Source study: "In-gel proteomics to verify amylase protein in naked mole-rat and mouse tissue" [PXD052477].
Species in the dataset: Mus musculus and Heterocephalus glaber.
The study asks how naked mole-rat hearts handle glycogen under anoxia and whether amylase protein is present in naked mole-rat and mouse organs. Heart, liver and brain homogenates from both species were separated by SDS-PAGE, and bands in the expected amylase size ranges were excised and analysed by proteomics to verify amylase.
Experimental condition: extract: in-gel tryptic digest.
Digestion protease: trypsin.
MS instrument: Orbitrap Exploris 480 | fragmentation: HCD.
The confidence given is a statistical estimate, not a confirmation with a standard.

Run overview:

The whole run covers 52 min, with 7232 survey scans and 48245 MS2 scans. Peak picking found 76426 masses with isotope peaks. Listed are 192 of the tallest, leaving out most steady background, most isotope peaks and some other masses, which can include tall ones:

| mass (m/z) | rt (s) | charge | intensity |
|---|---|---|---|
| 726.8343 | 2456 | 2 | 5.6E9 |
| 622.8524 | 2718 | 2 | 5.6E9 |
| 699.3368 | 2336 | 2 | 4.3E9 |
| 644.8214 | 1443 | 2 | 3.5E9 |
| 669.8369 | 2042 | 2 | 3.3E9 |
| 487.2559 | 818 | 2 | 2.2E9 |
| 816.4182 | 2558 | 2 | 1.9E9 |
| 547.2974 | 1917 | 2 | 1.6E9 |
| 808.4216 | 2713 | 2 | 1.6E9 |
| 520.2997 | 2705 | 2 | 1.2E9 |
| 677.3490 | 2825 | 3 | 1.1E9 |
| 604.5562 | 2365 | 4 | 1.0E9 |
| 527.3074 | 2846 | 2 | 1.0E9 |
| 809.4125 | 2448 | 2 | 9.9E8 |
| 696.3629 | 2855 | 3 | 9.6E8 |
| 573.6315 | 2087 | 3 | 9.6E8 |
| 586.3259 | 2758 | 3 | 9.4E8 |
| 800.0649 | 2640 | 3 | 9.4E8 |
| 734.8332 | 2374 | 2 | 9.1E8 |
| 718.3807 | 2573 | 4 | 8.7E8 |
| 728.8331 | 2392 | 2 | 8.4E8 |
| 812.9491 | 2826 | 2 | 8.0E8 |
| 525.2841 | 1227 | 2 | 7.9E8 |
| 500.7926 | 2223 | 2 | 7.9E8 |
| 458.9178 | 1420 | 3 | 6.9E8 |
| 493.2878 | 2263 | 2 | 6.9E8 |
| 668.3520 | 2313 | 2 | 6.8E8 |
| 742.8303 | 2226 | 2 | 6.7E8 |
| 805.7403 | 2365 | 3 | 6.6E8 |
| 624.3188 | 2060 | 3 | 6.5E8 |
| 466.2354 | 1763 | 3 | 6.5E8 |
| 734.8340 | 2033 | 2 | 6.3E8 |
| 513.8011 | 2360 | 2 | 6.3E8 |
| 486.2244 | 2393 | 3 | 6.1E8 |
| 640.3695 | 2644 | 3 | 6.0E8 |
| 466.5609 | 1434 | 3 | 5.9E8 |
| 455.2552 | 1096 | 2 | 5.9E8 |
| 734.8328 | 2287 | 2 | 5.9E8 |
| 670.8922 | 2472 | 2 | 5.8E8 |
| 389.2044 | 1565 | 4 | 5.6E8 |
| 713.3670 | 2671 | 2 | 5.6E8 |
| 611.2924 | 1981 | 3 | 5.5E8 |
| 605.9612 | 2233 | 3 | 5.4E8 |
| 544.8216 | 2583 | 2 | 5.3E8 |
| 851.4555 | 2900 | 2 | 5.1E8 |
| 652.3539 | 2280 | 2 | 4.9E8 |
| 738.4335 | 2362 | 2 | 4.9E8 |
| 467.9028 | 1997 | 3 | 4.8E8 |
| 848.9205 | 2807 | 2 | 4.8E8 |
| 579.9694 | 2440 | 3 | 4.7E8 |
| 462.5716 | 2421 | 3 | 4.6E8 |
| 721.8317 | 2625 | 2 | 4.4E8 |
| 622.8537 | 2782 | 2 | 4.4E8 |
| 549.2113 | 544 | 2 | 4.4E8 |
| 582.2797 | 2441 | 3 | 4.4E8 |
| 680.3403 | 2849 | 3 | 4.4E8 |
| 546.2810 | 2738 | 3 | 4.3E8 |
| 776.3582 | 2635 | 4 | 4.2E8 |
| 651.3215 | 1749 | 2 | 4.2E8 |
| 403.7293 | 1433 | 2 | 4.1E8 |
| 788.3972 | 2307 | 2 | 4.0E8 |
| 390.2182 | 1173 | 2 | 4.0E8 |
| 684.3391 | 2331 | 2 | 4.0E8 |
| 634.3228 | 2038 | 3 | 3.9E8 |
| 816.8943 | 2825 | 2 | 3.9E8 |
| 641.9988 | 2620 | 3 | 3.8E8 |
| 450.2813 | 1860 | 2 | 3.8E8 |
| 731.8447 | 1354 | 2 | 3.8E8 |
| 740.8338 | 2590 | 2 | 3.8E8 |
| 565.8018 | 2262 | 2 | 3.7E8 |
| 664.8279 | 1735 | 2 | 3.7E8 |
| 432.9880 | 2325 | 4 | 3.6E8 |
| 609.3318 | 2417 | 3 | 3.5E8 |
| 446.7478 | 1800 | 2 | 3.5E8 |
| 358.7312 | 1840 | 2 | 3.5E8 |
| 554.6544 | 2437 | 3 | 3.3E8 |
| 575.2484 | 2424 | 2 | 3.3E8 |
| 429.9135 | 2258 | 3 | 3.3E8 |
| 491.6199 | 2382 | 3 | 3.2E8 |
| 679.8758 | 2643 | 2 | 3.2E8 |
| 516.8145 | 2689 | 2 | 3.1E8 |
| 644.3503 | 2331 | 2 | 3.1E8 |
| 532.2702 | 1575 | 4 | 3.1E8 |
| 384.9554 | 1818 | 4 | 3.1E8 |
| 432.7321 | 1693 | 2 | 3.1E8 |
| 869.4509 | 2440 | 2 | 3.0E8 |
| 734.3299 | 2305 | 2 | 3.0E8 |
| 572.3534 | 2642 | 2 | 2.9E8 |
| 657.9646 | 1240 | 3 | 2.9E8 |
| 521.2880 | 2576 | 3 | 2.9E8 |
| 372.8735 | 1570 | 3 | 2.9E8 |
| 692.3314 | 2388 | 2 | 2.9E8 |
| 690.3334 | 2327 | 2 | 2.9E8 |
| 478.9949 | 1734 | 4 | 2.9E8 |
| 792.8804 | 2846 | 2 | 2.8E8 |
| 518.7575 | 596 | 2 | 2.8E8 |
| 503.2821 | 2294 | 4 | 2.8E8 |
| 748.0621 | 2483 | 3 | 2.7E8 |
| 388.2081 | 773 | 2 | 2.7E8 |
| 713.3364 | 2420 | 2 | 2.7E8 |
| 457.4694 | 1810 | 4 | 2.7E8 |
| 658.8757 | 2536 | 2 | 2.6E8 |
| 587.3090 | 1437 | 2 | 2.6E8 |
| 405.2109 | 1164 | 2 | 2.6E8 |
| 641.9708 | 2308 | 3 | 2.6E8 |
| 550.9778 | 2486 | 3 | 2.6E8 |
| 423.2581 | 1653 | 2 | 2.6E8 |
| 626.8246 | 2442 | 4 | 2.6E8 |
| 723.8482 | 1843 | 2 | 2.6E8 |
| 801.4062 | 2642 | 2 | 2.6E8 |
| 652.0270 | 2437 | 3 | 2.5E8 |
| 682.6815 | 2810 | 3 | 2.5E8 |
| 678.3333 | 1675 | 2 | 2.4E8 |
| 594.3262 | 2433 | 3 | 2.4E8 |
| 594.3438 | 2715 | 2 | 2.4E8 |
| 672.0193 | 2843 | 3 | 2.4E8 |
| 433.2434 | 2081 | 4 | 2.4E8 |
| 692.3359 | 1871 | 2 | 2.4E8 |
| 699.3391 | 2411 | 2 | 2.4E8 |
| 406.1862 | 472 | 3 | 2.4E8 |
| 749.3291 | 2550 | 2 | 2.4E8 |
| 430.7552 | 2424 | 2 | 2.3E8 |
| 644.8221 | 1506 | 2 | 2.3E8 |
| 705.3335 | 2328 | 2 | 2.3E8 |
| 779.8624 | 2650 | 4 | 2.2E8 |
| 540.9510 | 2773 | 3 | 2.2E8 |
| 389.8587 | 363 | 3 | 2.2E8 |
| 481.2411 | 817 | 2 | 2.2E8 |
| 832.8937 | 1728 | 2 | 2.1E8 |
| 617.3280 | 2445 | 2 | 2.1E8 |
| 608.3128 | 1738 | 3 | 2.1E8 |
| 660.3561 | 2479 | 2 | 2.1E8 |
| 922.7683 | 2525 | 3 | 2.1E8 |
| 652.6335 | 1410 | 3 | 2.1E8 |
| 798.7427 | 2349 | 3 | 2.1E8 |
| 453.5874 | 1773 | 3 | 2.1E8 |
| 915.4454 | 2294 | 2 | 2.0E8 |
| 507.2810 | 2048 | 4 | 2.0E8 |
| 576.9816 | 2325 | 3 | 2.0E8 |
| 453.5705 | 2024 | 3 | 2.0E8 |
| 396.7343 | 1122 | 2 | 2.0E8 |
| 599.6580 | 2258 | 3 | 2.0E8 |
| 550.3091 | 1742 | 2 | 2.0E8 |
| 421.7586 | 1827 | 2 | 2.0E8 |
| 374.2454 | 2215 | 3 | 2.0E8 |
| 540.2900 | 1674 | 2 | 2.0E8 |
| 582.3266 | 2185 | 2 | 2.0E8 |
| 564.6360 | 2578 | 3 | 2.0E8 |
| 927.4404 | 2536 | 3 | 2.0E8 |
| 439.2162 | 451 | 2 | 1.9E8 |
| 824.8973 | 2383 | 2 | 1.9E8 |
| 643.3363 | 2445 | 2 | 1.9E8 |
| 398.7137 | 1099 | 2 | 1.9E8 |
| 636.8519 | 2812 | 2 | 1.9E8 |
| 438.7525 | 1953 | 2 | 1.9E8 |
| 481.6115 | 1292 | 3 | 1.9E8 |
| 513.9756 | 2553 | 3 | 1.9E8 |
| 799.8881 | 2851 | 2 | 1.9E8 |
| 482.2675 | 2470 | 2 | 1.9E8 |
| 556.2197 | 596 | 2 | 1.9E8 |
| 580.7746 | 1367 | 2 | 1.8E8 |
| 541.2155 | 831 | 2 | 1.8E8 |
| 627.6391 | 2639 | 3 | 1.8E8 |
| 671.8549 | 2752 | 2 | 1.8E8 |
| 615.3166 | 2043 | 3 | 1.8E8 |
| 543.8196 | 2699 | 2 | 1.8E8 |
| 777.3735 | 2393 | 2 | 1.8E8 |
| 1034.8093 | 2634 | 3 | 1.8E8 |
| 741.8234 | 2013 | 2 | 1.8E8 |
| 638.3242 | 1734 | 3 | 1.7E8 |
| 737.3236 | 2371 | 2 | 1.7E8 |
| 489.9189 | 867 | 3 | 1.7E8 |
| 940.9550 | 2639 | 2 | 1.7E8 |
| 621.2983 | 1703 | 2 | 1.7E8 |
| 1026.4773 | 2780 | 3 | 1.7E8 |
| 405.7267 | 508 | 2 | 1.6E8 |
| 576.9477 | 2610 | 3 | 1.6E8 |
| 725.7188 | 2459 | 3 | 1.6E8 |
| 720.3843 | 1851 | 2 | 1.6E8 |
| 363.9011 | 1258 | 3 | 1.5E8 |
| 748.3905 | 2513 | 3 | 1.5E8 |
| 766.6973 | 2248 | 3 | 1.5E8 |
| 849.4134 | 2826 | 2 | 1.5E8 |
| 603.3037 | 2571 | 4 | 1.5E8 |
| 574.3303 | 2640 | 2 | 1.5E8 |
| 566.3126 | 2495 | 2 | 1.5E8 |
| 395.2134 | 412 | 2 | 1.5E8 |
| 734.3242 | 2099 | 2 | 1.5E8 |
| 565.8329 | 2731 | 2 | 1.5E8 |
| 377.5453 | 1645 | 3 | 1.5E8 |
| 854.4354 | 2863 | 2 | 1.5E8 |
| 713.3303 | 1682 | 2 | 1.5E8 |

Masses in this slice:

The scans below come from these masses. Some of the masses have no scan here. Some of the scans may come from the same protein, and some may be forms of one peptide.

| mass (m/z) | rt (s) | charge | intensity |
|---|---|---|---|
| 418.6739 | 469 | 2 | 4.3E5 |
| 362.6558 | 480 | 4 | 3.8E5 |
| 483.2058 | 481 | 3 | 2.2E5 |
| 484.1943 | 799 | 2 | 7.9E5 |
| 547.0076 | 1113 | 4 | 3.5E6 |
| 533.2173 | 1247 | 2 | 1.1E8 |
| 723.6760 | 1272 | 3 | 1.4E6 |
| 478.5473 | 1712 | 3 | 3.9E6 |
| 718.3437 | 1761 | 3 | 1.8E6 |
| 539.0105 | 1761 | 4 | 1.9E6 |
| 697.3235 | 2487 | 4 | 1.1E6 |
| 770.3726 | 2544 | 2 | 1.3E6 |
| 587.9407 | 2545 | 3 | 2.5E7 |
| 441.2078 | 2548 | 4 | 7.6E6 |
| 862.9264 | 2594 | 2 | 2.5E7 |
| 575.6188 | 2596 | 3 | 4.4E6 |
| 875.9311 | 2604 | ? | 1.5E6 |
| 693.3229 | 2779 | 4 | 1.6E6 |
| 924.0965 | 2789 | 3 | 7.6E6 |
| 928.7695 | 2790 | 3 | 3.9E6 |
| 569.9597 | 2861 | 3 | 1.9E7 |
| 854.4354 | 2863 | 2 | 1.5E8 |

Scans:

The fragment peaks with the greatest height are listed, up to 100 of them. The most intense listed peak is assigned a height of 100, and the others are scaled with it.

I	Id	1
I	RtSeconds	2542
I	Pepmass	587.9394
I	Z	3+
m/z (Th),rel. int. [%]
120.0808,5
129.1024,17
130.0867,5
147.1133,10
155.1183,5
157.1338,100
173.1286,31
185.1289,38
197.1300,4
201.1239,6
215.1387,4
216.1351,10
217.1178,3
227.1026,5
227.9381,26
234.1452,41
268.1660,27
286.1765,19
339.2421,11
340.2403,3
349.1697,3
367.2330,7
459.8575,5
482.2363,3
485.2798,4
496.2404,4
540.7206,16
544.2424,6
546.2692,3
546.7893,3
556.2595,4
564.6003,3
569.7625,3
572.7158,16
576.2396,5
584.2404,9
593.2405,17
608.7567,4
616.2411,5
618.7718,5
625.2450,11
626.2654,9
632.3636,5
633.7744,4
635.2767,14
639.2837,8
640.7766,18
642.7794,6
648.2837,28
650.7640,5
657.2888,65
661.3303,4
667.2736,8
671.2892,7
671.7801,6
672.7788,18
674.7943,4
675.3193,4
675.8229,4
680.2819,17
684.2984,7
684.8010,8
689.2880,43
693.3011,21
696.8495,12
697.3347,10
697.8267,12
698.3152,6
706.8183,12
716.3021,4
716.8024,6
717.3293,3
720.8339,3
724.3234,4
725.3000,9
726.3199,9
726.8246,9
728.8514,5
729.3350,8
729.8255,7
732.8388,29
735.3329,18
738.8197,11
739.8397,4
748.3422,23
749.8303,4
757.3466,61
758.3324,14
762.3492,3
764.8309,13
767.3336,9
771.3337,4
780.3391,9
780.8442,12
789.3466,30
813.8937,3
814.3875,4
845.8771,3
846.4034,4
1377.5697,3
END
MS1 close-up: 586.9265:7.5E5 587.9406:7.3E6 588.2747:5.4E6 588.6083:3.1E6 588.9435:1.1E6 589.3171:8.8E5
First choice: ALTVPELTQQM[Oxidation]FDSK with a calcium ion in place of two protons (+37.947 Da) (unlocalised) (very likely)
Protein: Tubulin beta-2A chain (Tubb2a, Q7TMM9, Mus musculus) (or a close relative)
Fragment ions:
m/z 157.1338: a2
m/z 657.2888: y11-CH4SO 2+
m/z 757.3466: y13-CH4SO 2+
m/z 689.2880: y11 2+
m/z 234.1452: y2
m/z 185.1289: b2
m/z 789.3466: y13 2+
m/z 268.1660: b3-H2O
m/z 286.1765: b3
m/z 680.2819: y11-H2O 2+
m/z 129.1024: y1-H2O
m/z 706.8183: y12-CH4SO 2+
m/z 780.8442: y13-H2O 2+ isotope
m/z 738.8197: y12 2+
m/z 216.1351: y2-H2O
m/z 147.1133: y1
m/z 780.3391: y13-H2O 2+
m/z 367.2330: b4-H2O
m/z 130.0867: y1-NH3
m/z 120.0808: F immonium
m/z 496.2404: y4
m/z 771.3337: y6
m/z 1377.5697: y11
m/z 217.1178: y2-NH3
m/z 349.1697: y3

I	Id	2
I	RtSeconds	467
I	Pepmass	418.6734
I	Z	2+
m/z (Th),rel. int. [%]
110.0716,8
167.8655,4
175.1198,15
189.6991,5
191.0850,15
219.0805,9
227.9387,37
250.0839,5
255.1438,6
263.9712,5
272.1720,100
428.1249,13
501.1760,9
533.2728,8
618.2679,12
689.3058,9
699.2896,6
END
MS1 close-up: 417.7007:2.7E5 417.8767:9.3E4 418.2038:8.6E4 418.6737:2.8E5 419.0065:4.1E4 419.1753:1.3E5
First choice: M[Oxidation]AAC[Carbamidomethyl]DPR (near certain)
Protein: Tubulin beta-2A chain (Tubb2a, Q7TMM9, Mus musculus) (or a close relative)
Fragment ions:
m/z 272.1720: y2
m/z 175.1198: y1
m/z 191.0850: a2
m/z 618.2679: y5
m/z 501.1760: b5-CH4SO
m/z 689.3058: y6
m/z 219.0805: b2
m/z 255.1438: y2-NH3

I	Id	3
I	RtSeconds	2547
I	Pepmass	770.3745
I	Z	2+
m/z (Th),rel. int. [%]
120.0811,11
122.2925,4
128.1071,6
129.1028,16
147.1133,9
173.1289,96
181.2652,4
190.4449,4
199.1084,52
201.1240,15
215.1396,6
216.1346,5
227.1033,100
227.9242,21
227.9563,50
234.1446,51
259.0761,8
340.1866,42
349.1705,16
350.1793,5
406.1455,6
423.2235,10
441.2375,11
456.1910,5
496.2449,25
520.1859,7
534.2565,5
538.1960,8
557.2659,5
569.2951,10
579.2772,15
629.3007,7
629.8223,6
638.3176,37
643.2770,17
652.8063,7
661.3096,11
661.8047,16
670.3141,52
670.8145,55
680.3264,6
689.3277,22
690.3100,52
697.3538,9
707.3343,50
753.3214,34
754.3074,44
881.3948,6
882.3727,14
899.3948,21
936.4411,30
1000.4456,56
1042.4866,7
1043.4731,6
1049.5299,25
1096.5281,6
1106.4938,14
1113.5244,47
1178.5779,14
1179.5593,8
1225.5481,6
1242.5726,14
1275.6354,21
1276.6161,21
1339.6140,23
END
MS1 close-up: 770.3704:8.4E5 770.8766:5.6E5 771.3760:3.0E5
Compared with scan 1, this peptide measures about 222.06 Da lighter. The two peak together, so the shorter may have broken off the longer in the ion source. Shared peaks include scan 1's y1, y2, y3 and y4.
First choice: TVPELTQQM[Oxidation]FDSK (near certain)
Protein: Tubulin beta-2A chain (Tubb2a, Q7TMM9, Mus musculus) (or a close relative)
Fragment ions:
m/z 227.1033: internal-PE
m/z 173.1289: a2
m/z 1000.4456: y8
m/z 670.8145: y11 2+ isotope
m/z 670.3141: y11 2+
m/z 199.1084: internal-PE-CO
m/z 234.1446: y2
m/z 707.3343: y6-CH4SO
m/z 1113.5244: y9
m/z 754.3074: y6-NH3
m/z 340.1866: internal-PEL
m/z 638.3176: y11-CH4SO 2+
m/z 753.3214: y6-H2O
m/z 936.4411: y8-CH4SO
m/z 1049.5299: y9-CH4SO
m/z 496.2449: y4
m/z 1339.6140: y11
m/z 899.3948: y7
m/z 643.2770: y5
m/z 129.1028: y1-H2O
m/z 349.1705: y3
m/z 661.8047: y11-NH3 2+
m/z 579.2772: y5-CH4SO
m/z 201.1240: b2
m/z 1242.5726: y10
m/z 1178.5779: y10-CH4SO
m/z 882.3727: y7-NH3
m/z 120.0811: F immonium
m/z 661.3096: y11-H2O 2+
m/z 441.2375: internal-PELT
m/z 569.2951: internal-PELTQ
m/z 147.1133: y1
m/z 697.3538: internal-PELTQQ
m/z 538.1960: internal-QM[Oxidation]FD
m/z 215.1396: internal-LT
m/z 881.3948: y7-H2O
m/z 1225.5481: y10-NH3
m/z 557.2659: y9 2+
m/z 216.1346: y2-H2O

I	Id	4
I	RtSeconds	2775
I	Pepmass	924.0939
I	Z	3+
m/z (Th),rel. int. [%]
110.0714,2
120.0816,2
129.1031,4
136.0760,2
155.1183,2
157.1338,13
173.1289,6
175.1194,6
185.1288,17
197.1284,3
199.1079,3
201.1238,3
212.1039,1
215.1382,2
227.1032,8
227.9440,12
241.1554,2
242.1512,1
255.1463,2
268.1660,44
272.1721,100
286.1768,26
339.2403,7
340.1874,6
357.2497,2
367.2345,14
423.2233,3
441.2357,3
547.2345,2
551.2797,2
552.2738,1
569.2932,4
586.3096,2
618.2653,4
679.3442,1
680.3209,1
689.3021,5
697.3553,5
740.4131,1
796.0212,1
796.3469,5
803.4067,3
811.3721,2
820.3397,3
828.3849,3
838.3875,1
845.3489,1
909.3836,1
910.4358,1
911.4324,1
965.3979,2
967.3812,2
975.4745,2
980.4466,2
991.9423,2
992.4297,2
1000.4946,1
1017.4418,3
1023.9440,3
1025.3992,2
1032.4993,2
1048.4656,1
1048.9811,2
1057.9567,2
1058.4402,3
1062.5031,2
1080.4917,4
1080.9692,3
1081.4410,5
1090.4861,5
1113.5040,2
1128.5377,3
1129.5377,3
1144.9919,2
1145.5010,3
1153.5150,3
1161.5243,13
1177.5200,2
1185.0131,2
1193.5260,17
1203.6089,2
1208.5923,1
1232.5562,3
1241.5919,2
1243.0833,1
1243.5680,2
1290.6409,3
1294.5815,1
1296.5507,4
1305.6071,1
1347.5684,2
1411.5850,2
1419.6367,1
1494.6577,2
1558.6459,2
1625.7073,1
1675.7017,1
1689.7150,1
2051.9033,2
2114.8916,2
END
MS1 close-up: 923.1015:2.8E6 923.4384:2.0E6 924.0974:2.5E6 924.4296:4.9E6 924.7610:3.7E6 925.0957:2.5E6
Relative to scan 2, the neutral mass is about 1933.93 Da heavier. The peaks in common include that scan's y1, y2, y5 and y6.
First choice: ALTVPELTQQMFDSKNM[Oxidation]MAAC[Carbamidomethyl]DPR (very likely) / ALTVPELTQQMFDSKNMM[Oxidation]AAC[Carbamidomethyl]DPR (long shot)
These differ only in where the modification sits.
Protein: Tubulin beta-2A chain (Tubb2a, Q7TMM9, Mus musculus) (or a close relative)
Fragment ions (top candidate):
m/z 272.1721: y2
m/z 268.1660: b3-H2O
m/z 286.1768: b3
m/z 185.1288: b2
m/z 1193.5260: y20 2+
m/z 367.2345: b4-H2O
m/z 157.1338: a2
m/z 1161.5243: y20-CH4SO 2+
m/z 227.1032: internal-PE
m/z 173.1289: internal-TV-CO
m/z 340.1874: internal-PEL
m/z 175.1194: y1
m/z 689.3021: y6
m/z 1081.4410: y9
m/z 697.3553: internal-PELTQQ
m/z 618.2653: y5
m/z 1296.5507: y11
m/z 569.2932: internal-PELTQ
m/z 1080.4917: y18 2+
m/z 820.3397: y7
m/z 1145.5010: y19 2+ isotope
m/z 1023.9440: y17 2+
m/z 1232.5562: y11-CH4SO
m/z 197.1284: internal-VP
m/z 441.2357: internal-PELT
m/z 201.1238: internal-TV
m/z 199.1079: internal-PE-CO
m/z 1185.0131: y20-NH3 2+
m/z 547.2345: y4
m/z 1411.5850: y12
m/z 1494.6577: y13-CH4SO
m/z 1558.6459: y13
m/z 120.0816: F immonium
m/z 1032.4993: b18-H2O 2+
m/z 255.1463: y2-NH3
m/z 215.1382: internal-LT
m/z 967.3812: y8
m/z 1144.9919: y19 2+
m/z 1689.7150: y14
m/z 845.3489: y14 2+
m/z 909.3836: y15 2+

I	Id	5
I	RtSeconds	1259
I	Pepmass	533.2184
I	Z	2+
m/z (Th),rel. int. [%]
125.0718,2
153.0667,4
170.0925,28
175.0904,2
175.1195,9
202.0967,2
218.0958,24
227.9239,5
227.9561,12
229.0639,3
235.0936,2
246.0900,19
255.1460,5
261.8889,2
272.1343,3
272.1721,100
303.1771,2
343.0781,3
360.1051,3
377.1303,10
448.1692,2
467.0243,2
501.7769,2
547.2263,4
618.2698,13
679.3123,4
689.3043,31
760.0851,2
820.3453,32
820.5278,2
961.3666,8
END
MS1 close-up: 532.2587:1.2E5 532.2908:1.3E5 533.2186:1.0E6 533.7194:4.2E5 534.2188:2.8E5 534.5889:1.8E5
Compared with scan 2, this peptide measures about 229.09 Da heavier. Shared peaks include scan 2's y1, y2, y5 and y6. Moved by the same mass: that scan's b2 to 448.1692 (b4 here).
First choice: NMMAAC[Carbamidomethyl]DPR (near certain)
Protein: Tubulin beta-2A chain (Tubb2a, Q7TMM9, Mus musculus) (or a close relative)
Fragment ions:
m/z 272.1721: y2
m/z 820.3453: y7
m/z 689.3043: y6
m/z 218.0958: a2
m/z 246.0900: b2
m/z 618.2698: y5
m/z 377.1303: b3
m/z 175.1195: y1
m/z 255.1460: y2-NH3
m/z 547.2263: y4
m/z 360.1051: b3-NH3
m/z 229.0639: b2-NH3
m/z 448.1692: b4

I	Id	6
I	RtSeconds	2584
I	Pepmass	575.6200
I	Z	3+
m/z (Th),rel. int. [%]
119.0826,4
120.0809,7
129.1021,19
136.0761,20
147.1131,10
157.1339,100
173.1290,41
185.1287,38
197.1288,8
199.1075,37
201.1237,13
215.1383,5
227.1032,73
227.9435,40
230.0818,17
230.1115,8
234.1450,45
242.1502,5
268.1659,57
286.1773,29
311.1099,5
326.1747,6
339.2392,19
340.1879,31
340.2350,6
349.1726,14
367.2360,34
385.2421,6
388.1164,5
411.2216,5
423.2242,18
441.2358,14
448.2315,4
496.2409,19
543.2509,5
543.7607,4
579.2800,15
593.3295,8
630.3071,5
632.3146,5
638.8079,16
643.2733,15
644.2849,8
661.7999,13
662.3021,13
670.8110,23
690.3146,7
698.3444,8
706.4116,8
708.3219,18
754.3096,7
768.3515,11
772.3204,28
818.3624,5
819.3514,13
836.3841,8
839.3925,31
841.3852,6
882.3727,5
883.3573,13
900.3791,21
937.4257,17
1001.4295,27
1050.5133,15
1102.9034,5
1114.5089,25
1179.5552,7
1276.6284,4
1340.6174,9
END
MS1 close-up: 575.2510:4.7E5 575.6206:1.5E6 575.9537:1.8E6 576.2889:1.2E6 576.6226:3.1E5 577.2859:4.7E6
Compared with scan 1, this peptide measures about 36.96 Da lighter. Recurring here: scan 1's b2, b3, y1, y2, y3 and y4. Moved by the same mass, divided by the ion's charge: that scan's y11 to 1340.6174, y11 2+ to 670.8110.
First choice: ALTVPELTQQ[Deamidated]M[Oxidation]FDSK (near certain)
Protein: Tubulin beta-2A chain (Tubb2a, Q7TMM9, Mus musculus) (or a close relative)
Fragment ions:
m/z 157.1339: a2
m/z 227.1032: internal-PE
m/z 268.1659: b3-H2O
m/z 234.1450: y2
m/z 173.1290: internal-TV-CO
m/z 185.1287: b2
m/z 199.1075: internal-PE-CO
m/z 367.2360: b4-H2O
m/z 340.1879: internal-PEL
m/z 286.1773: b3
m/z 772.3204: y6
m/z 1001.4295: y8
m/z 1114.5089: y9
m/z 670.8110: y11 2+
m/z 900.3791: y7
m/z 496.2409: y4
m/z 129.1021: y1-H2O
m/z 708.3219: y6-CH4SO
m/z 937.4257: y8-CH4SO
m/z 638.8079: y11-CH4SO 2+
m/z 643.2733: y5
m/z 579.2800: y5-CH4SO
m/z 1050.5133: y9-CH4SO
m/z 349.1726: y3
m/z 441.2358: internal-PELT
m/z 662.3021: y11-H2O 2+ isotope
m/z 661.7999: y11-H2O 2+
m/z 883.3573: y7-NH3
m/z 201.1237: internal-TV
m/z 147.1131: y1
m/z 1340.6174: y11
m/z 197.1288: internal-VP
m/z 593.3295: b6-H2O
m/z 836.3841: y7-CH4SO
m/z 706.4116: b7-H2O
m/z 1179.5552: y10-CH4SO
m/z 120.0809: F immonium
m/z 754.3096: y6-H2O
m/z 326.1747: internal-VPE
m/z 385.2421: b4
m/z 882.3727: y7-H2O
m/z 215.1383: internal-LT

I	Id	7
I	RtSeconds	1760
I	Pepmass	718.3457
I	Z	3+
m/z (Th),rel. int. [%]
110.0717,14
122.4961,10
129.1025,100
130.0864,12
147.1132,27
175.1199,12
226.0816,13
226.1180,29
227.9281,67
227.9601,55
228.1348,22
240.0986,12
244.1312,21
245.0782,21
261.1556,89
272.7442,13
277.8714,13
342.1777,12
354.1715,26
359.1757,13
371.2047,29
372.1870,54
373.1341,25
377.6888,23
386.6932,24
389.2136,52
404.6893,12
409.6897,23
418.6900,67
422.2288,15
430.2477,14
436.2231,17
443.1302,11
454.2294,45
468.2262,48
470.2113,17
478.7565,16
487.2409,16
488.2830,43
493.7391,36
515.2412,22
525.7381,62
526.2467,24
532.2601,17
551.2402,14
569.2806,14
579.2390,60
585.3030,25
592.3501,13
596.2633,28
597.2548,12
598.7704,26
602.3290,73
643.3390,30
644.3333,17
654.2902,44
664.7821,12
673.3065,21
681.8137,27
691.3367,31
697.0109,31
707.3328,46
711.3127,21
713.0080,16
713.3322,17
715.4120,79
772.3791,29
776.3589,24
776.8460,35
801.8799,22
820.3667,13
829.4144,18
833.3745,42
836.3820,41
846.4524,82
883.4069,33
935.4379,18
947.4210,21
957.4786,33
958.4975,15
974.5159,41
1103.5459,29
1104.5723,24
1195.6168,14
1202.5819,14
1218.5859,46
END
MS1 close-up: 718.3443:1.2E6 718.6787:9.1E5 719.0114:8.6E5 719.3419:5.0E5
First choice: GRM[Oxidation]SMKEVDEQMLNVQNK (likely) / GRMSM[Oxidation]KEVDEQMLNVQNK (long shot)
These differ only in where the modification sits.
Protein: Tubulin beta-2A chain (Tubb2a, Q7TMM9, Mus musculus) (or a close relative)
Fragment ions (top candidate):
m/z 129.1025: y1-H2O
m/z 261.1556: y2
m/z 846.4524: y7
m/z 715.4120: y6
m/z 602.3290: y5
m/z 418.6900: b7 2+
m/z 525.7381: b9 2+
m/z 579.2390: b5
m/z 372.1870: y3-NH3
m/z 389.2136: y3
m/z 468.2262: b8 2+
m/z 1218.5859: y10
m/z 707.3328: b6
m/z 654.2902: b11 2+
m/z 488.2830: y4
m/z 833.3745: b14 2+
m/z 974.5159: y8
m/z 836.3820: b7
m/z 957.4786: y8-NH3
m/z 697.0109: precursor-CH4SO 3+
m/z 643.3390: b6-CH4SO
m/z 772.3791: b7-CH4SO
m/z 1103.5459: y9
m/z 371.2047: y3-H2O
m/z 147.1132: y1
m/z 354.1715: b6 2+
m/z 373.1341: internal-DEQ
m/z 585.3030: y5-NH3
m/z 776.3589: b13 2+
m/z 409.6897: b7-H2O 2+
m/z 515.2412: b5-CH4SO
m/z 228.1348: internal-LN
m/z 245.0782: internal-DE
m/z 244.1312: y2-NH3
m/z 829.4144: y7-NH3
m/z 935.4379: b8
m/z 551.2402: a5
m/z 359.1757: internal-MLN
m/z 130.0864: y1-NH3
m/z 342.1777: internal-NVQ

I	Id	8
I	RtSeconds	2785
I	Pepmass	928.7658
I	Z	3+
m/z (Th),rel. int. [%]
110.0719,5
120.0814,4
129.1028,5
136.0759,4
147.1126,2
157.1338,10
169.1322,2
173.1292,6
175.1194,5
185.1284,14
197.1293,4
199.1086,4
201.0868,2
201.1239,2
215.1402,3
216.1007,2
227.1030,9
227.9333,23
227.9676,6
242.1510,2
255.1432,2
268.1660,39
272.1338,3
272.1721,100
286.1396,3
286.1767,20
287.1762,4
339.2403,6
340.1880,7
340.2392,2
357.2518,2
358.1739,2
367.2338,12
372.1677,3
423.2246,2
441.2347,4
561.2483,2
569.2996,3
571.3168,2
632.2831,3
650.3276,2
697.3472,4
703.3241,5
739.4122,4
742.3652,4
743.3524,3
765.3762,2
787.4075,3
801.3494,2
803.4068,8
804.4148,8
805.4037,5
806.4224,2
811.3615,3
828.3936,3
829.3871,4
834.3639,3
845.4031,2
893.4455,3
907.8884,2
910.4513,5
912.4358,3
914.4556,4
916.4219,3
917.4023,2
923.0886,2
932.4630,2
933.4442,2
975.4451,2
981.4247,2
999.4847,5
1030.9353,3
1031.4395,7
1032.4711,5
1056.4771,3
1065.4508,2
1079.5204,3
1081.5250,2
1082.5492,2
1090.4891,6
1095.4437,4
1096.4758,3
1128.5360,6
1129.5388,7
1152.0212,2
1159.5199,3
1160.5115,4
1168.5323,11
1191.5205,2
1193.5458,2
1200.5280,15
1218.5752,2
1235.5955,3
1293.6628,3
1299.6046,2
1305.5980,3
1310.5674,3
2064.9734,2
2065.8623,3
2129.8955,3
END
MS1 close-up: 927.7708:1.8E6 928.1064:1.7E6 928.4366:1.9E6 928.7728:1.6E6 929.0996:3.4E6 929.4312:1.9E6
Against scan 4, this peptide measures about 14.02 Da heavier. The peaks in common include that scan's b2, b3, y1 and y2. Moved by the same mass: scan 4's y4 to 561.2483, y5 to 632.2831, y6 to 703.3241, y7 to 834.3639, y9 to 1095.4437.
First choice: ALTVPELTQQMFDSKNM[Oxidation]MAAC[Propionamide]DPR (likely)
Protein: Tubulin beta-2A chain (Tubb2a, Q7TMM9, Mus musculus) (or a close relative), if the peptide is right
Fragment ions:
m/z 272.1721: y2
m/z 268.1660: b3-H2O
m/z 286.1767: b3
m/z 1200.5280: y20 2+
m/z 185.1284: b2
m/z 367.2338: b4-H2O
m/z 1168.5323: y20-CH4SO 2+
m/z 157.1338: a2
m/z 227.1030: internal-PE
m/z 1031.4395: y9-CH4SO
m/z 340.1880: internal-PEL
m/z 173.1292: internal-TV-CO
m/z 175.1194: y1
m/z 703.3241: y6
m/z 1032.4711: b18-H2O 2+
m/z 197.1293: internal-VP
m/z 120.0814: F immonium
m/z 441.2347: internal-PELT
m/z 199.1086: internal-PE-CO
m/z 1095.4437: y9
m/z 632.2831: y5
m/z 893.4455: b16-H2O 2+
m/z 834.3639: y7
m/z 215.1402: internal-LT
m/z 1310.5674: y11
m/z 1030.9353: y17 2+
m/z 1305.5980: b23 2+
m/z 923.0886: precursor-NH3 3+
m/z 1191.5205: y20-H2O 2+
m/z 255.1432: y2-NH3
m/z 1152.0212: y19 2+
m/z 201.1239: internal-TV
m/z 2064.9734: b18-NH3
m/z 917.4023: y8-CH4SO
m/z 358.1739: internal-TQQ
m/z 169.1322: internal-VP-CO
m/z 561.2483: y4

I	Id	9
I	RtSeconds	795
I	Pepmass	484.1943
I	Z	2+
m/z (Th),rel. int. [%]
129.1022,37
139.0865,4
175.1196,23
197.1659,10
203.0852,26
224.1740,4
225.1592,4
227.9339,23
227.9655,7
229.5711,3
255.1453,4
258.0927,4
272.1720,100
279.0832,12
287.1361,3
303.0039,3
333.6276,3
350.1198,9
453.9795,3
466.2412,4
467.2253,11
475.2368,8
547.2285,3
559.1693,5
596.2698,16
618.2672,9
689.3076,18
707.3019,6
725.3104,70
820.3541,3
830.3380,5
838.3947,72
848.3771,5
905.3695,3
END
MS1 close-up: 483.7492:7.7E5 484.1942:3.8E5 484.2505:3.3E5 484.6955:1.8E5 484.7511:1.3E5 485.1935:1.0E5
Against scan 2, this peptide measures about 131.04 Da heavier. The peaks in common include scan 2's y1, y2, y5 and y6. Shifted by that mass: that scan's b2 to 350.1198 (b3 here).
First choice: M[Oxidation]MAAC[Carbamidomethyl]DPR (very likely) / MM[Oxidation]AAC[Carbamidomethyl]DPR (long shot)
These differ only in where the modification sits.
Protein: Tubulin beta-2A chain (Tubb2a, Q7TMM9, Mus musculus) (or a close relative)
Fragment ions (top candidate):
m/z 272.1720: y2
m/z 175.1196: y1
m/z 689.3076: y6
m/z 279.0832: b2
m/z 350.1198: b3
m/z 618.2672: y5
m/z 255.1453: y2-NH3
m/z 547.2285: y4
m/z 820.3541: y7

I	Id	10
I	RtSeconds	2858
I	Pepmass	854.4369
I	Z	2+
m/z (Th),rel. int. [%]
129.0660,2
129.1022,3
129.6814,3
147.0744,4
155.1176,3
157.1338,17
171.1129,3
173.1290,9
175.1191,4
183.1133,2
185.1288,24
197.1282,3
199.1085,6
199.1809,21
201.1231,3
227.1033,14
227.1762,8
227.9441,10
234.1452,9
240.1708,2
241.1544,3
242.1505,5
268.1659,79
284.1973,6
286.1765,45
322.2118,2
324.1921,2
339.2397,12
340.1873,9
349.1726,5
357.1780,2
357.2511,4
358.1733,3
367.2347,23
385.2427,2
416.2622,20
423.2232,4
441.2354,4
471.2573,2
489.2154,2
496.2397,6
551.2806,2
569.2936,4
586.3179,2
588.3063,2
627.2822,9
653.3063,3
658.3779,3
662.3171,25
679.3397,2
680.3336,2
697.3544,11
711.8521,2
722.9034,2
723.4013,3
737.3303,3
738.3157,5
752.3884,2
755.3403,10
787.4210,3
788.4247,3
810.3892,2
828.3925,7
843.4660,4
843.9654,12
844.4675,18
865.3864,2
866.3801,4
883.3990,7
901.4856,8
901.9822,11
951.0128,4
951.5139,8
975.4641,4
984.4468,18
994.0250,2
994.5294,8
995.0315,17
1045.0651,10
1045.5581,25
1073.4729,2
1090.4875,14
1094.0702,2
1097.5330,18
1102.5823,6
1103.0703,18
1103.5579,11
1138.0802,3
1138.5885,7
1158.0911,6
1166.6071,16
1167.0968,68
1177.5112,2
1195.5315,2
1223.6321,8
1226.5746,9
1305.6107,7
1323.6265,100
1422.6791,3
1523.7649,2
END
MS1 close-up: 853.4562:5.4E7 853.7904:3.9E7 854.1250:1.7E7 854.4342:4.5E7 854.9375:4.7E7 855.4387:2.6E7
Against scan 6, the neutral mass is about 16.98 Da lighter. Recurring here: that scan's b2, b3, b4, y2, y3 and y4. Shifted by that mass: that scan's y6 to 755.3403, y7 to 883.3990, y8 to 984.4468, y9 to 1097.5330, y11 to 1323.6265.
First choice: ALTVPELTQQMFDSK (near certain)
Protein: Tubulin beta-2A chain (Tubb2a, Q7TMM9, Mus musculus) (or a close relative)
Fragment ions:
m/z 1323.6265: y11
m/z 268.1659: b3-H2O
m/z 286.1765: b3
m/z 662.3171: y11 2+
m/z 185.1288: b2
m/z 367.2347: b4-H2O
m/z 984.4468: y8
m/z 1097.5330: y9
m/z 157.1338: a2
m/z 227.1033: internal-PE
m/z 697.3544: internal-PELTQQ
m/z 755.3403: y6
m/z 627.2822: y5
m/z 234.1452: y2
m/z 340.1873: internal-PEL
m/z 173.1290: internal-TV-CO
m/z 1226.5746: y10
m/z 883.3990: y7
m/z 1305.6107: y11-H2O
m/z 199.1085: internal-PE-CO
m/z 496.2397: y4
m/z 738.3157: y6-NH3
m/z 349.1726: y3
m/z 569.2936: internal-PELTQ
m/z 866.3801: y7-NH3
m/z 441.2354: internal-PELT
m/z 357.2511: a4
m/z 653.3063: y11-H2O 2+
m/z 358.1733: internal-TQQ
m/z 197.1282: internal-VP
m/z 129.1022: y1-H2O
m/z 737.3303: y6-H2O
m/z 201.1231: internal-TV
m/z 183.1133: internal-TV-H2O
m/z 385.2427: b4
m/z 865.3864: y7-H2O
m/z 471.2573: internal-LTQQ
m/z 489.2154: internal-TQQM
m/z 711.8521: y12 2+

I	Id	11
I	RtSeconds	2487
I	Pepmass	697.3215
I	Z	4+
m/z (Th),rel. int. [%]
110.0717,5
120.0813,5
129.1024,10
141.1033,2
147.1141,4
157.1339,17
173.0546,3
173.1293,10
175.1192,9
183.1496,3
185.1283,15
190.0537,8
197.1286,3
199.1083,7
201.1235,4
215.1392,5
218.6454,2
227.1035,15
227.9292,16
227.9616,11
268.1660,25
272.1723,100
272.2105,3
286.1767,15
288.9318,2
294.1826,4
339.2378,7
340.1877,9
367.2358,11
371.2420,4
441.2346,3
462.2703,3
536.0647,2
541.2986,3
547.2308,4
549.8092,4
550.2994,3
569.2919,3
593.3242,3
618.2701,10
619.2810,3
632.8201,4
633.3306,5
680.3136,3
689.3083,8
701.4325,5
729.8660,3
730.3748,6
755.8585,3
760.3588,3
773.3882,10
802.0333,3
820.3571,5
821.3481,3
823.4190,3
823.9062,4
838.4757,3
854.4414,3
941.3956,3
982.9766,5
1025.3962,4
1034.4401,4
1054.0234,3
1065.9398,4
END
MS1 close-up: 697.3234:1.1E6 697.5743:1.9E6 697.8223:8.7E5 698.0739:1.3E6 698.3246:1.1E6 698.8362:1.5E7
Compared with scan 4, this peptide measures about 16.00 Da heavier. Shared peaks include that scan's b2, b3, y1, y2, y4, y5, y6 and y7.
First choice: ALTVPELTQQM[Oxidation]FDSKNM[Oxidation]MAAC[Carbamidomethyl]DPR (likely) / ALTVPELTQQM[Oxidation]FDSKNMM[Oxidation]AAC[Carbamidomethyl]DPR (long shot) / ALTVPELTQQMFDSKNM[Oxidation]M[Oxidation]AAC[Carbamidomethyl]DPR (long shot)
These differ only in where the modification sits.
Protein: Tubulin beta-2A chain (Tubb2a, Q7TMM9, Mus musculus) (or a close relative)
Fragment ions (top candidate):
m/z 272.1723: y2
m/z 268.1660: b3-H2O
m/z 157.1339: a2
m/z 185.1283: b2
m/z 286.1767: b3
m/z 227.1035: internal-PE
m/z 367.2358: b4-H2O
m/z 173.1293: internal-TV-CO
m/z 618.2701: y5
m/z 175.1192: y1
m/z 340.1877: internal-PEL
m/z 689.3083: y6
m/z 199.1083: internal-PE-CO
m/z 120.0813: F immonium
m/z 820.3571: y7
m/z 215.1392: internal-LT
m/z 201.1235: internal-TV
m/z 547.2308: y4
m/z 593.3242: b6-H2O
m/z 569.2919: internal-PELTQ
m/z 441.2346: internal-PELT
m/z 197.1286: internal-VP

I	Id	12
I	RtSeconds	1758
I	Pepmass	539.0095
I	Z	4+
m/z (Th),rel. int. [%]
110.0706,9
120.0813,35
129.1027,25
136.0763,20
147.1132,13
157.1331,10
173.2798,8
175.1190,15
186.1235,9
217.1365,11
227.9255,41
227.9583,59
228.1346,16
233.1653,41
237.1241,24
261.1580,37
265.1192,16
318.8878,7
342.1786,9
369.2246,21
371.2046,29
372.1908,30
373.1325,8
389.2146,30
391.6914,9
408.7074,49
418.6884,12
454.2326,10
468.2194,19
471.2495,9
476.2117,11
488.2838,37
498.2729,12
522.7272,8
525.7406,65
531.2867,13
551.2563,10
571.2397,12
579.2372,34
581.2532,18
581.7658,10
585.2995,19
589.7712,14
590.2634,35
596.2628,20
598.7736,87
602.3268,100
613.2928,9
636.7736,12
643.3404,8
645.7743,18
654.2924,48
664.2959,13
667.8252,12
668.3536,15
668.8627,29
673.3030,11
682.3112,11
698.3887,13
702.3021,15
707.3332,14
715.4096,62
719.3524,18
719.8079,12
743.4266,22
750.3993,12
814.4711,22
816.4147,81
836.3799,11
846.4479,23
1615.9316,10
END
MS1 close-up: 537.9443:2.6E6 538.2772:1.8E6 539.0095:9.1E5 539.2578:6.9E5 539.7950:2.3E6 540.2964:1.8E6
First choice: GRM[Oxidation]SMKEVDEQMLNVQNK (toss-up) / GRMSM[Oxidation]KEVDEQMLNVQNK (long shot)
These differ only in where the modification sits.
Protein: Tubulin beta-2A chain (Tubb2a, Q7TMM9, Mus musculus) (or a close relative)
Fragment ions (top candidate):
m/z 602.3268: y5
m/z 525.7406: b9 2+
m/z 715.4096: y6
m/z 654.2924: b11 2+
m/z 488.2838: y4
m/z 261.1580: y2
m/z 590.2634: b10 2+
m/z 579.2372: b5
m/z 372.1908: y3-NH3
m/z 389.2146: y3
m/z 371.2046: y3-H2O
m/z 129.1027: y1-H2O
m/z 846.4479: y7
m/z 585.2995: y5-NH3
m/z 468.2194: b8 2+
m/z 581.2532: b10-H2O 2+
m/z 645.7743: b11-NH3 2+
m/z 228.1346: internal-LN
m/z 707.3332: b6
m/z 698.3887: y6-NH3
m/z 147.1132: y1
m/z 719.8079: b12 2+
m/z 418.6884: b7 2+
m/z 836.3799: b7
m/z 342.1786: internal-NVQ
m/z 471.2495: y4-NH3

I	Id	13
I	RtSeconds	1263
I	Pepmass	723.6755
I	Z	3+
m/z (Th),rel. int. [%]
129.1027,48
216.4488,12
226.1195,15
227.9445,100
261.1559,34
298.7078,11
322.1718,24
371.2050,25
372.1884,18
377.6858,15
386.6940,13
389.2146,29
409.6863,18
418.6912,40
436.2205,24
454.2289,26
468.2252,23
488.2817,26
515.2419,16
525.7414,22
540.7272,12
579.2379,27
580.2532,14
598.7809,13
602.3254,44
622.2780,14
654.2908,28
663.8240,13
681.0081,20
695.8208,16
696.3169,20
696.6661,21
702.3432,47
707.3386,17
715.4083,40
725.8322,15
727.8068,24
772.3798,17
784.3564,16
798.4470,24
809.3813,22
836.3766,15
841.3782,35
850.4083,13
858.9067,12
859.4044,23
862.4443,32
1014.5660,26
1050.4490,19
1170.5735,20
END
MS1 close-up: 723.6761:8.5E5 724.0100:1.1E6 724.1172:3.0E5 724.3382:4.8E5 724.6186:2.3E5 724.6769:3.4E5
First choice: GRM[Oxidation]SMKEVDEQM[Oxidation]LNVQNK (toss-up) / GRMSM[Oxidation]KEVDEQM[Oxidation]LNVQNK (long shot)
These differ only in where the modification sits.
Protein: Tubulin beta-2A chain (Tubb2a, Q7TMM9, Mus musculus) (or a close relative)
Fragment ions (top candidate):
m/z 129.1027: y1-H2O
m/z 702.3432: precursor-CH4SO 3+
m/z 602.3254: y5
m/z 715.4083: y6
m/z 418.6912: b7 2+
m/z 841.3782: b14 2+
m/z 261.1559: y2
m/z 862.4443: y7
m/z 389.2146: y3
m/z 654.2908: b11 2+
m/z 579.2379: b5
m/z 488.2817: y4
m/z 371.2050: y3-H2O
m/z 798.4470: y7-CH4SO
m/z 727.8068: b12 2+
m/z 468.2252: b8 2+
m/z 525.7414: b9 2+
m/z 1170.5735: y10-CH4SO
m/z 372.1884: y3-NH3
m/z 409.6863: b7-H2O 2+
m/z 707.3386: b6
m/z 772.3798: b7-CH4SO
m/z 784.3564: b13 2+
m/z 515.2419: b5-CH4SO
m/z 836.3766: b7

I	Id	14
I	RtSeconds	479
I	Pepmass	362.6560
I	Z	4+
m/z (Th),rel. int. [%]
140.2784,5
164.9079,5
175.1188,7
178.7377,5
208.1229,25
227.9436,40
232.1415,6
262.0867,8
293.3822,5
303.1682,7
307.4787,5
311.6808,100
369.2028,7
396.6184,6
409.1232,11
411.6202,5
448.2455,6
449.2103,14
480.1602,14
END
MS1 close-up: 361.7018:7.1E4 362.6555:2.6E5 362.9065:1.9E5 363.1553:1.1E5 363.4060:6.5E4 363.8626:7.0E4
First choice: NM[Oxidation]M[Oxidation]AAC[Carbamidomethyl]DPRHGR (near certain)
Protein: Tubulin beta-2A chain (Tubb2a, Q7TMM9, Mus musculus) (or a close relative)
Fragment ions:
m/z 311.6808: y5 2+
m/z 208.1229: y5 3+
m/z 480.1602: b4
m/z 449.2103: y7 2+
m/z 409.1232: b3
m/z 262.0867: b2
m/z 175.1188: y1
m/z 303.1682: y5-NH3 2+
m/z 369.2028: y3
m/z 448.2455: internal-PRHG
m/z 232.1415: y2

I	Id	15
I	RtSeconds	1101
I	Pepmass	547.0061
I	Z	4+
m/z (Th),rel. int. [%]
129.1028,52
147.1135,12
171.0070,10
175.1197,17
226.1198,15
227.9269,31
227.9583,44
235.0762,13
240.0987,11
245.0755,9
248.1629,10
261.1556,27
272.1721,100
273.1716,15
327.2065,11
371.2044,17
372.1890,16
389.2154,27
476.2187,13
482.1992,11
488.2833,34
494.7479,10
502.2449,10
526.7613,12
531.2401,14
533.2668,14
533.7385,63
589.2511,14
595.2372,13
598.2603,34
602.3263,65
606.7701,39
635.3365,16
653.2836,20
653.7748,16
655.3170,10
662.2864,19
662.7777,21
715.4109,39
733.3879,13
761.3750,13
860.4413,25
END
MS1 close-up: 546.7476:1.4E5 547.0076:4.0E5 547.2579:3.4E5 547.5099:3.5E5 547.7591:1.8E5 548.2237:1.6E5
First choice: GRM[Dioxidation]SMKEVDEQM[Oxidation]LNVQNK (toss-up) / GRMSM[Dioxidation]KEVDEQM[Oxidation]LNVQNK (toss-up)
These differ only in where the modification sits.
Protein: Tubulin beta-2A chain (Tubb2a, Q7TMM9, Mus musculus) (or a close relative)
Fragment ions (top candidate):
m/z 602.3263: y5
m/z 533.7385: b9 2+
m/z 129.1028: y1-H2O
m/z 715.4109: y6
m/z 488.2833: y4
m/z 598.2603: b10 2+
m/z 389.2154: y3
m/z 261.1556: y2
m/z 653.2836: b11-H2O 2+
m/z 662.2864: b11 2+
m/z 371.2044: y3-H2O
m/z 653.7748: b11-NH3 2+
m/z 372.1890: y3-NH3
m/z 589.2511: b10-H2O 2+
m/z 595.2372: b5
m/z 476.2187: b8 2+
m/z 147.1135: y1
m/z 245.0755: internal-DE

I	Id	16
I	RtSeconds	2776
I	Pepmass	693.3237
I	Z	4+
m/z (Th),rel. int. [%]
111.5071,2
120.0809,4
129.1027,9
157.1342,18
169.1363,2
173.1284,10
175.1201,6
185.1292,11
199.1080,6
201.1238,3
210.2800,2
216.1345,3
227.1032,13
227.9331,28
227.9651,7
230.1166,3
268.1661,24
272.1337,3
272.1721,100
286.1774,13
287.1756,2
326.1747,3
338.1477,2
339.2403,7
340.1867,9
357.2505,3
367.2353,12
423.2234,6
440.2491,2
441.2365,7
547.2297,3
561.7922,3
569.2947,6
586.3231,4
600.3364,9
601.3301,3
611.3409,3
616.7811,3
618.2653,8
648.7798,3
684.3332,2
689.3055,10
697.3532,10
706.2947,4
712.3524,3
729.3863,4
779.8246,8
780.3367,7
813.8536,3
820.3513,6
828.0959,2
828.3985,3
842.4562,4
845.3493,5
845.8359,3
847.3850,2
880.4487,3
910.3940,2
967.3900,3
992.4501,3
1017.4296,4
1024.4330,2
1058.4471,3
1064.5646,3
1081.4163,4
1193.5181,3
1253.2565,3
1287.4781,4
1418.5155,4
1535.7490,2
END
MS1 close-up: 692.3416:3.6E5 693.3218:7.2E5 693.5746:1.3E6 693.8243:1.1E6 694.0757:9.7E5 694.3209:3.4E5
Same neutral mass as scan 4, at another charge and at about the same time. The peaks in common include scan 4's y2, y4, y5, y6, y7, y8, y14 2+ and y20 2+.
First choice: ALTVPELTQQMFDSKNM[Oxidation]MAAC[Carbamidomethyl]DPR (very likely) / ALTVPELTQQMFDSKNMM[Oxidation]AAC[Carbamidomethyl]DPR (long shot)
These differ only in where the modification sits.
Protein: Tubulin beta-2A chain (Tubb2a, Q7TMM9, Mus musculus) (or a close relative)
Fragment ions (top candidate):
m/z 272.1721: y2
m/z 268.1661: b3-H2O
m/z 157.1342: a2
m/z 227.1032: internal-PE
m/z 286.1774: b3
m/z 367.2353: b4-H2O
m/z 185.1292: b2
m/z 173.1284: internal-TV-CO
m/z 689.3055: y6
m/z 697.3532: internal-PELTQQ
m/z 340.1867: internal-PEL
m/z 779.8246: y13 2+
m/z 618.2653: y5
m/z 441.2365: internal-PELT
m/z 175.1201: y1
m/z 820.3513: y7
m/z 199.1080: internal-PE-CO
m/z 569.2947: internal-PELTQ
m/z 845.3493: y14 2+
m/z 1081.4163: y9
m/z 706.2947: y12 2+
m/z 120.0809: F immonium
m/z 1017.4296: y9-CH4SO
m/z 547.2297: y4
m/z 201.1238: internal-TV
m/z 1193.5181: y20 2+
m/z 611.3409: b6
m/z 648.7798: y11 2+
m/z 326.1747: internal-VPE
m/z 616.7811: y11-CH4SO 2+
m/z 216.1345: internal-SK
m/z 1064.5646: b10-NH3
m/z 967.3900: y8

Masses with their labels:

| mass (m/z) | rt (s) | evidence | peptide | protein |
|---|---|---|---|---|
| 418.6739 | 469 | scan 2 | M[Oxidation]AAC[Carbamidomethyl]DPR | Tubb2a (or a close relative) |
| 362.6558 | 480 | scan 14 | NM[Oxidation]M[Oxidation]AAC[Carbamidomethyl]DPRHGR | Tubb2a (or a close relative) |
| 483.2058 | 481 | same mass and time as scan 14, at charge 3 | NM[Oxidation]M[Oxidation]AAC[Carbamidomethyl]DPRHGR | Tubb2a (or a close relative) |
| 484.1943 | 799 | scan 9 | M[Oxidation]MAAC[Carbamidomethyl]DPR (site uncertain) | Tubb2a (or a close relative) |
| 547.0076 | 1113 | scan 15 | GRM[Dioxidation]SMKEVDEQM[Oxidation]LNVQNK (site uncertain) | Tubb2a (or a close relative) |
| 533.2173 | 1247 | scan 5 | NMMAAC[Carbamidomethyl]DPR | Tubb2a (or a close relative) |
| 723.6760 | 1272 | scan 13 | GRM[Oxidation]SMKEVDEQM[Oxidation]LNVQNK (site uncertain) | Tubb2a (or a close relative) |
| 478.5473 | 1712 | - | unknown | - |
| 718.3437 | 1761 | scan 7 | GRM[Oxidation]SMKEVDEQMLNVQNK (site uncertain) | Tubb2a (or a close relative) |
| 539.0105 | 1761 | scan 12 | GRM[Oxidation]SMKEVDEQMLNVQNK (site uncertain) | Tubb2a (or a close relative) |
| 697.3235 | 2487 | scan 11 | ALTVPELTQQM[Oxidation]FDSKNM[Oxidation]MAAC[Carbamidomethyl]DPR (site uncertain) | Tubb2a (or a close relative) |
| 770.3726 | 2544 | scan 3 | TVPELTQQM[Oxidation]FDSK | Tubb2a (or a close relative) |
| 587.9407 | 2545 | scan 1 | ALTVPELTQQM[Oxidation]FDSK with a calcium ion in place of two protons (+37.947 Da) (unlocalised) | Tubb2a (or a close relative) |
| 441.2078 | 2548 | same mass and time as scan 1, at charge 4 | ALTVPELTQQM[Oxidation]FDSK with a calcium ion in place of two protons (+37.947 Da); the site is not settled | Tubb2a (or a close relative) |
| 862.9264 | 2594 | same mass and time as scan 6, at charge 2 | ALTVPELTQQ[Deamidated]M[Oxidation]FDSK | Tubb2a (or a close relative) |
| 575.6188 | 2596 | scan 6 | ALTVPELTQQ[Deamidated]M[Oxidation]FDSK | Tubb2a (or a close relative) |
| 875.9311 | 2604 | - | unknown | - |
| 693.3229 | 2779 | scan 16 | ALTVPELTQQMFDSKNM[Oxidation]MAAC[Carbamidomethyl]DPR (site uncertain) | Tubb2a (or a close relative) |
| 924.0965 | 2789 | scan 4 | ALTVPELTQQMFDSKNM[Oxidation]MAAC[Carbamidomethyl]DPR (site uncertain) | Tubb2a (or a close relative) |
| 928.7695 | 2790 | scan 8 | ALTVPELTQQMFDSKNM[Oxidation]MAAC[Propionamide]DPR (uncertain) | Tubb2a (or a close relative), if the peptide is right |
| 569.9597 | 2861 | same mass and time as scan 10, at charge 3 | ALTVPELTQQMFDSK | Tubb2a (or a close relative) |
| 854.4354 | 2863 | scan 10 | ALTVPELTQQMFDSK | Tubb2a (or a close relative) |

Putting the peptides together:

- Scans 1, 2, 3, 4, 5, 6, 7, 9, 10, 11, 12, 13, 14, 15 and 16: 8 peptides of Tubulin beta-2A chain (Tubb2a, Q7TMM9, Mus musculus). These scans cover residues 283-309 and 319-336 of its 445 residues. Each could also come from a close relative. Scan 8 may belong here too.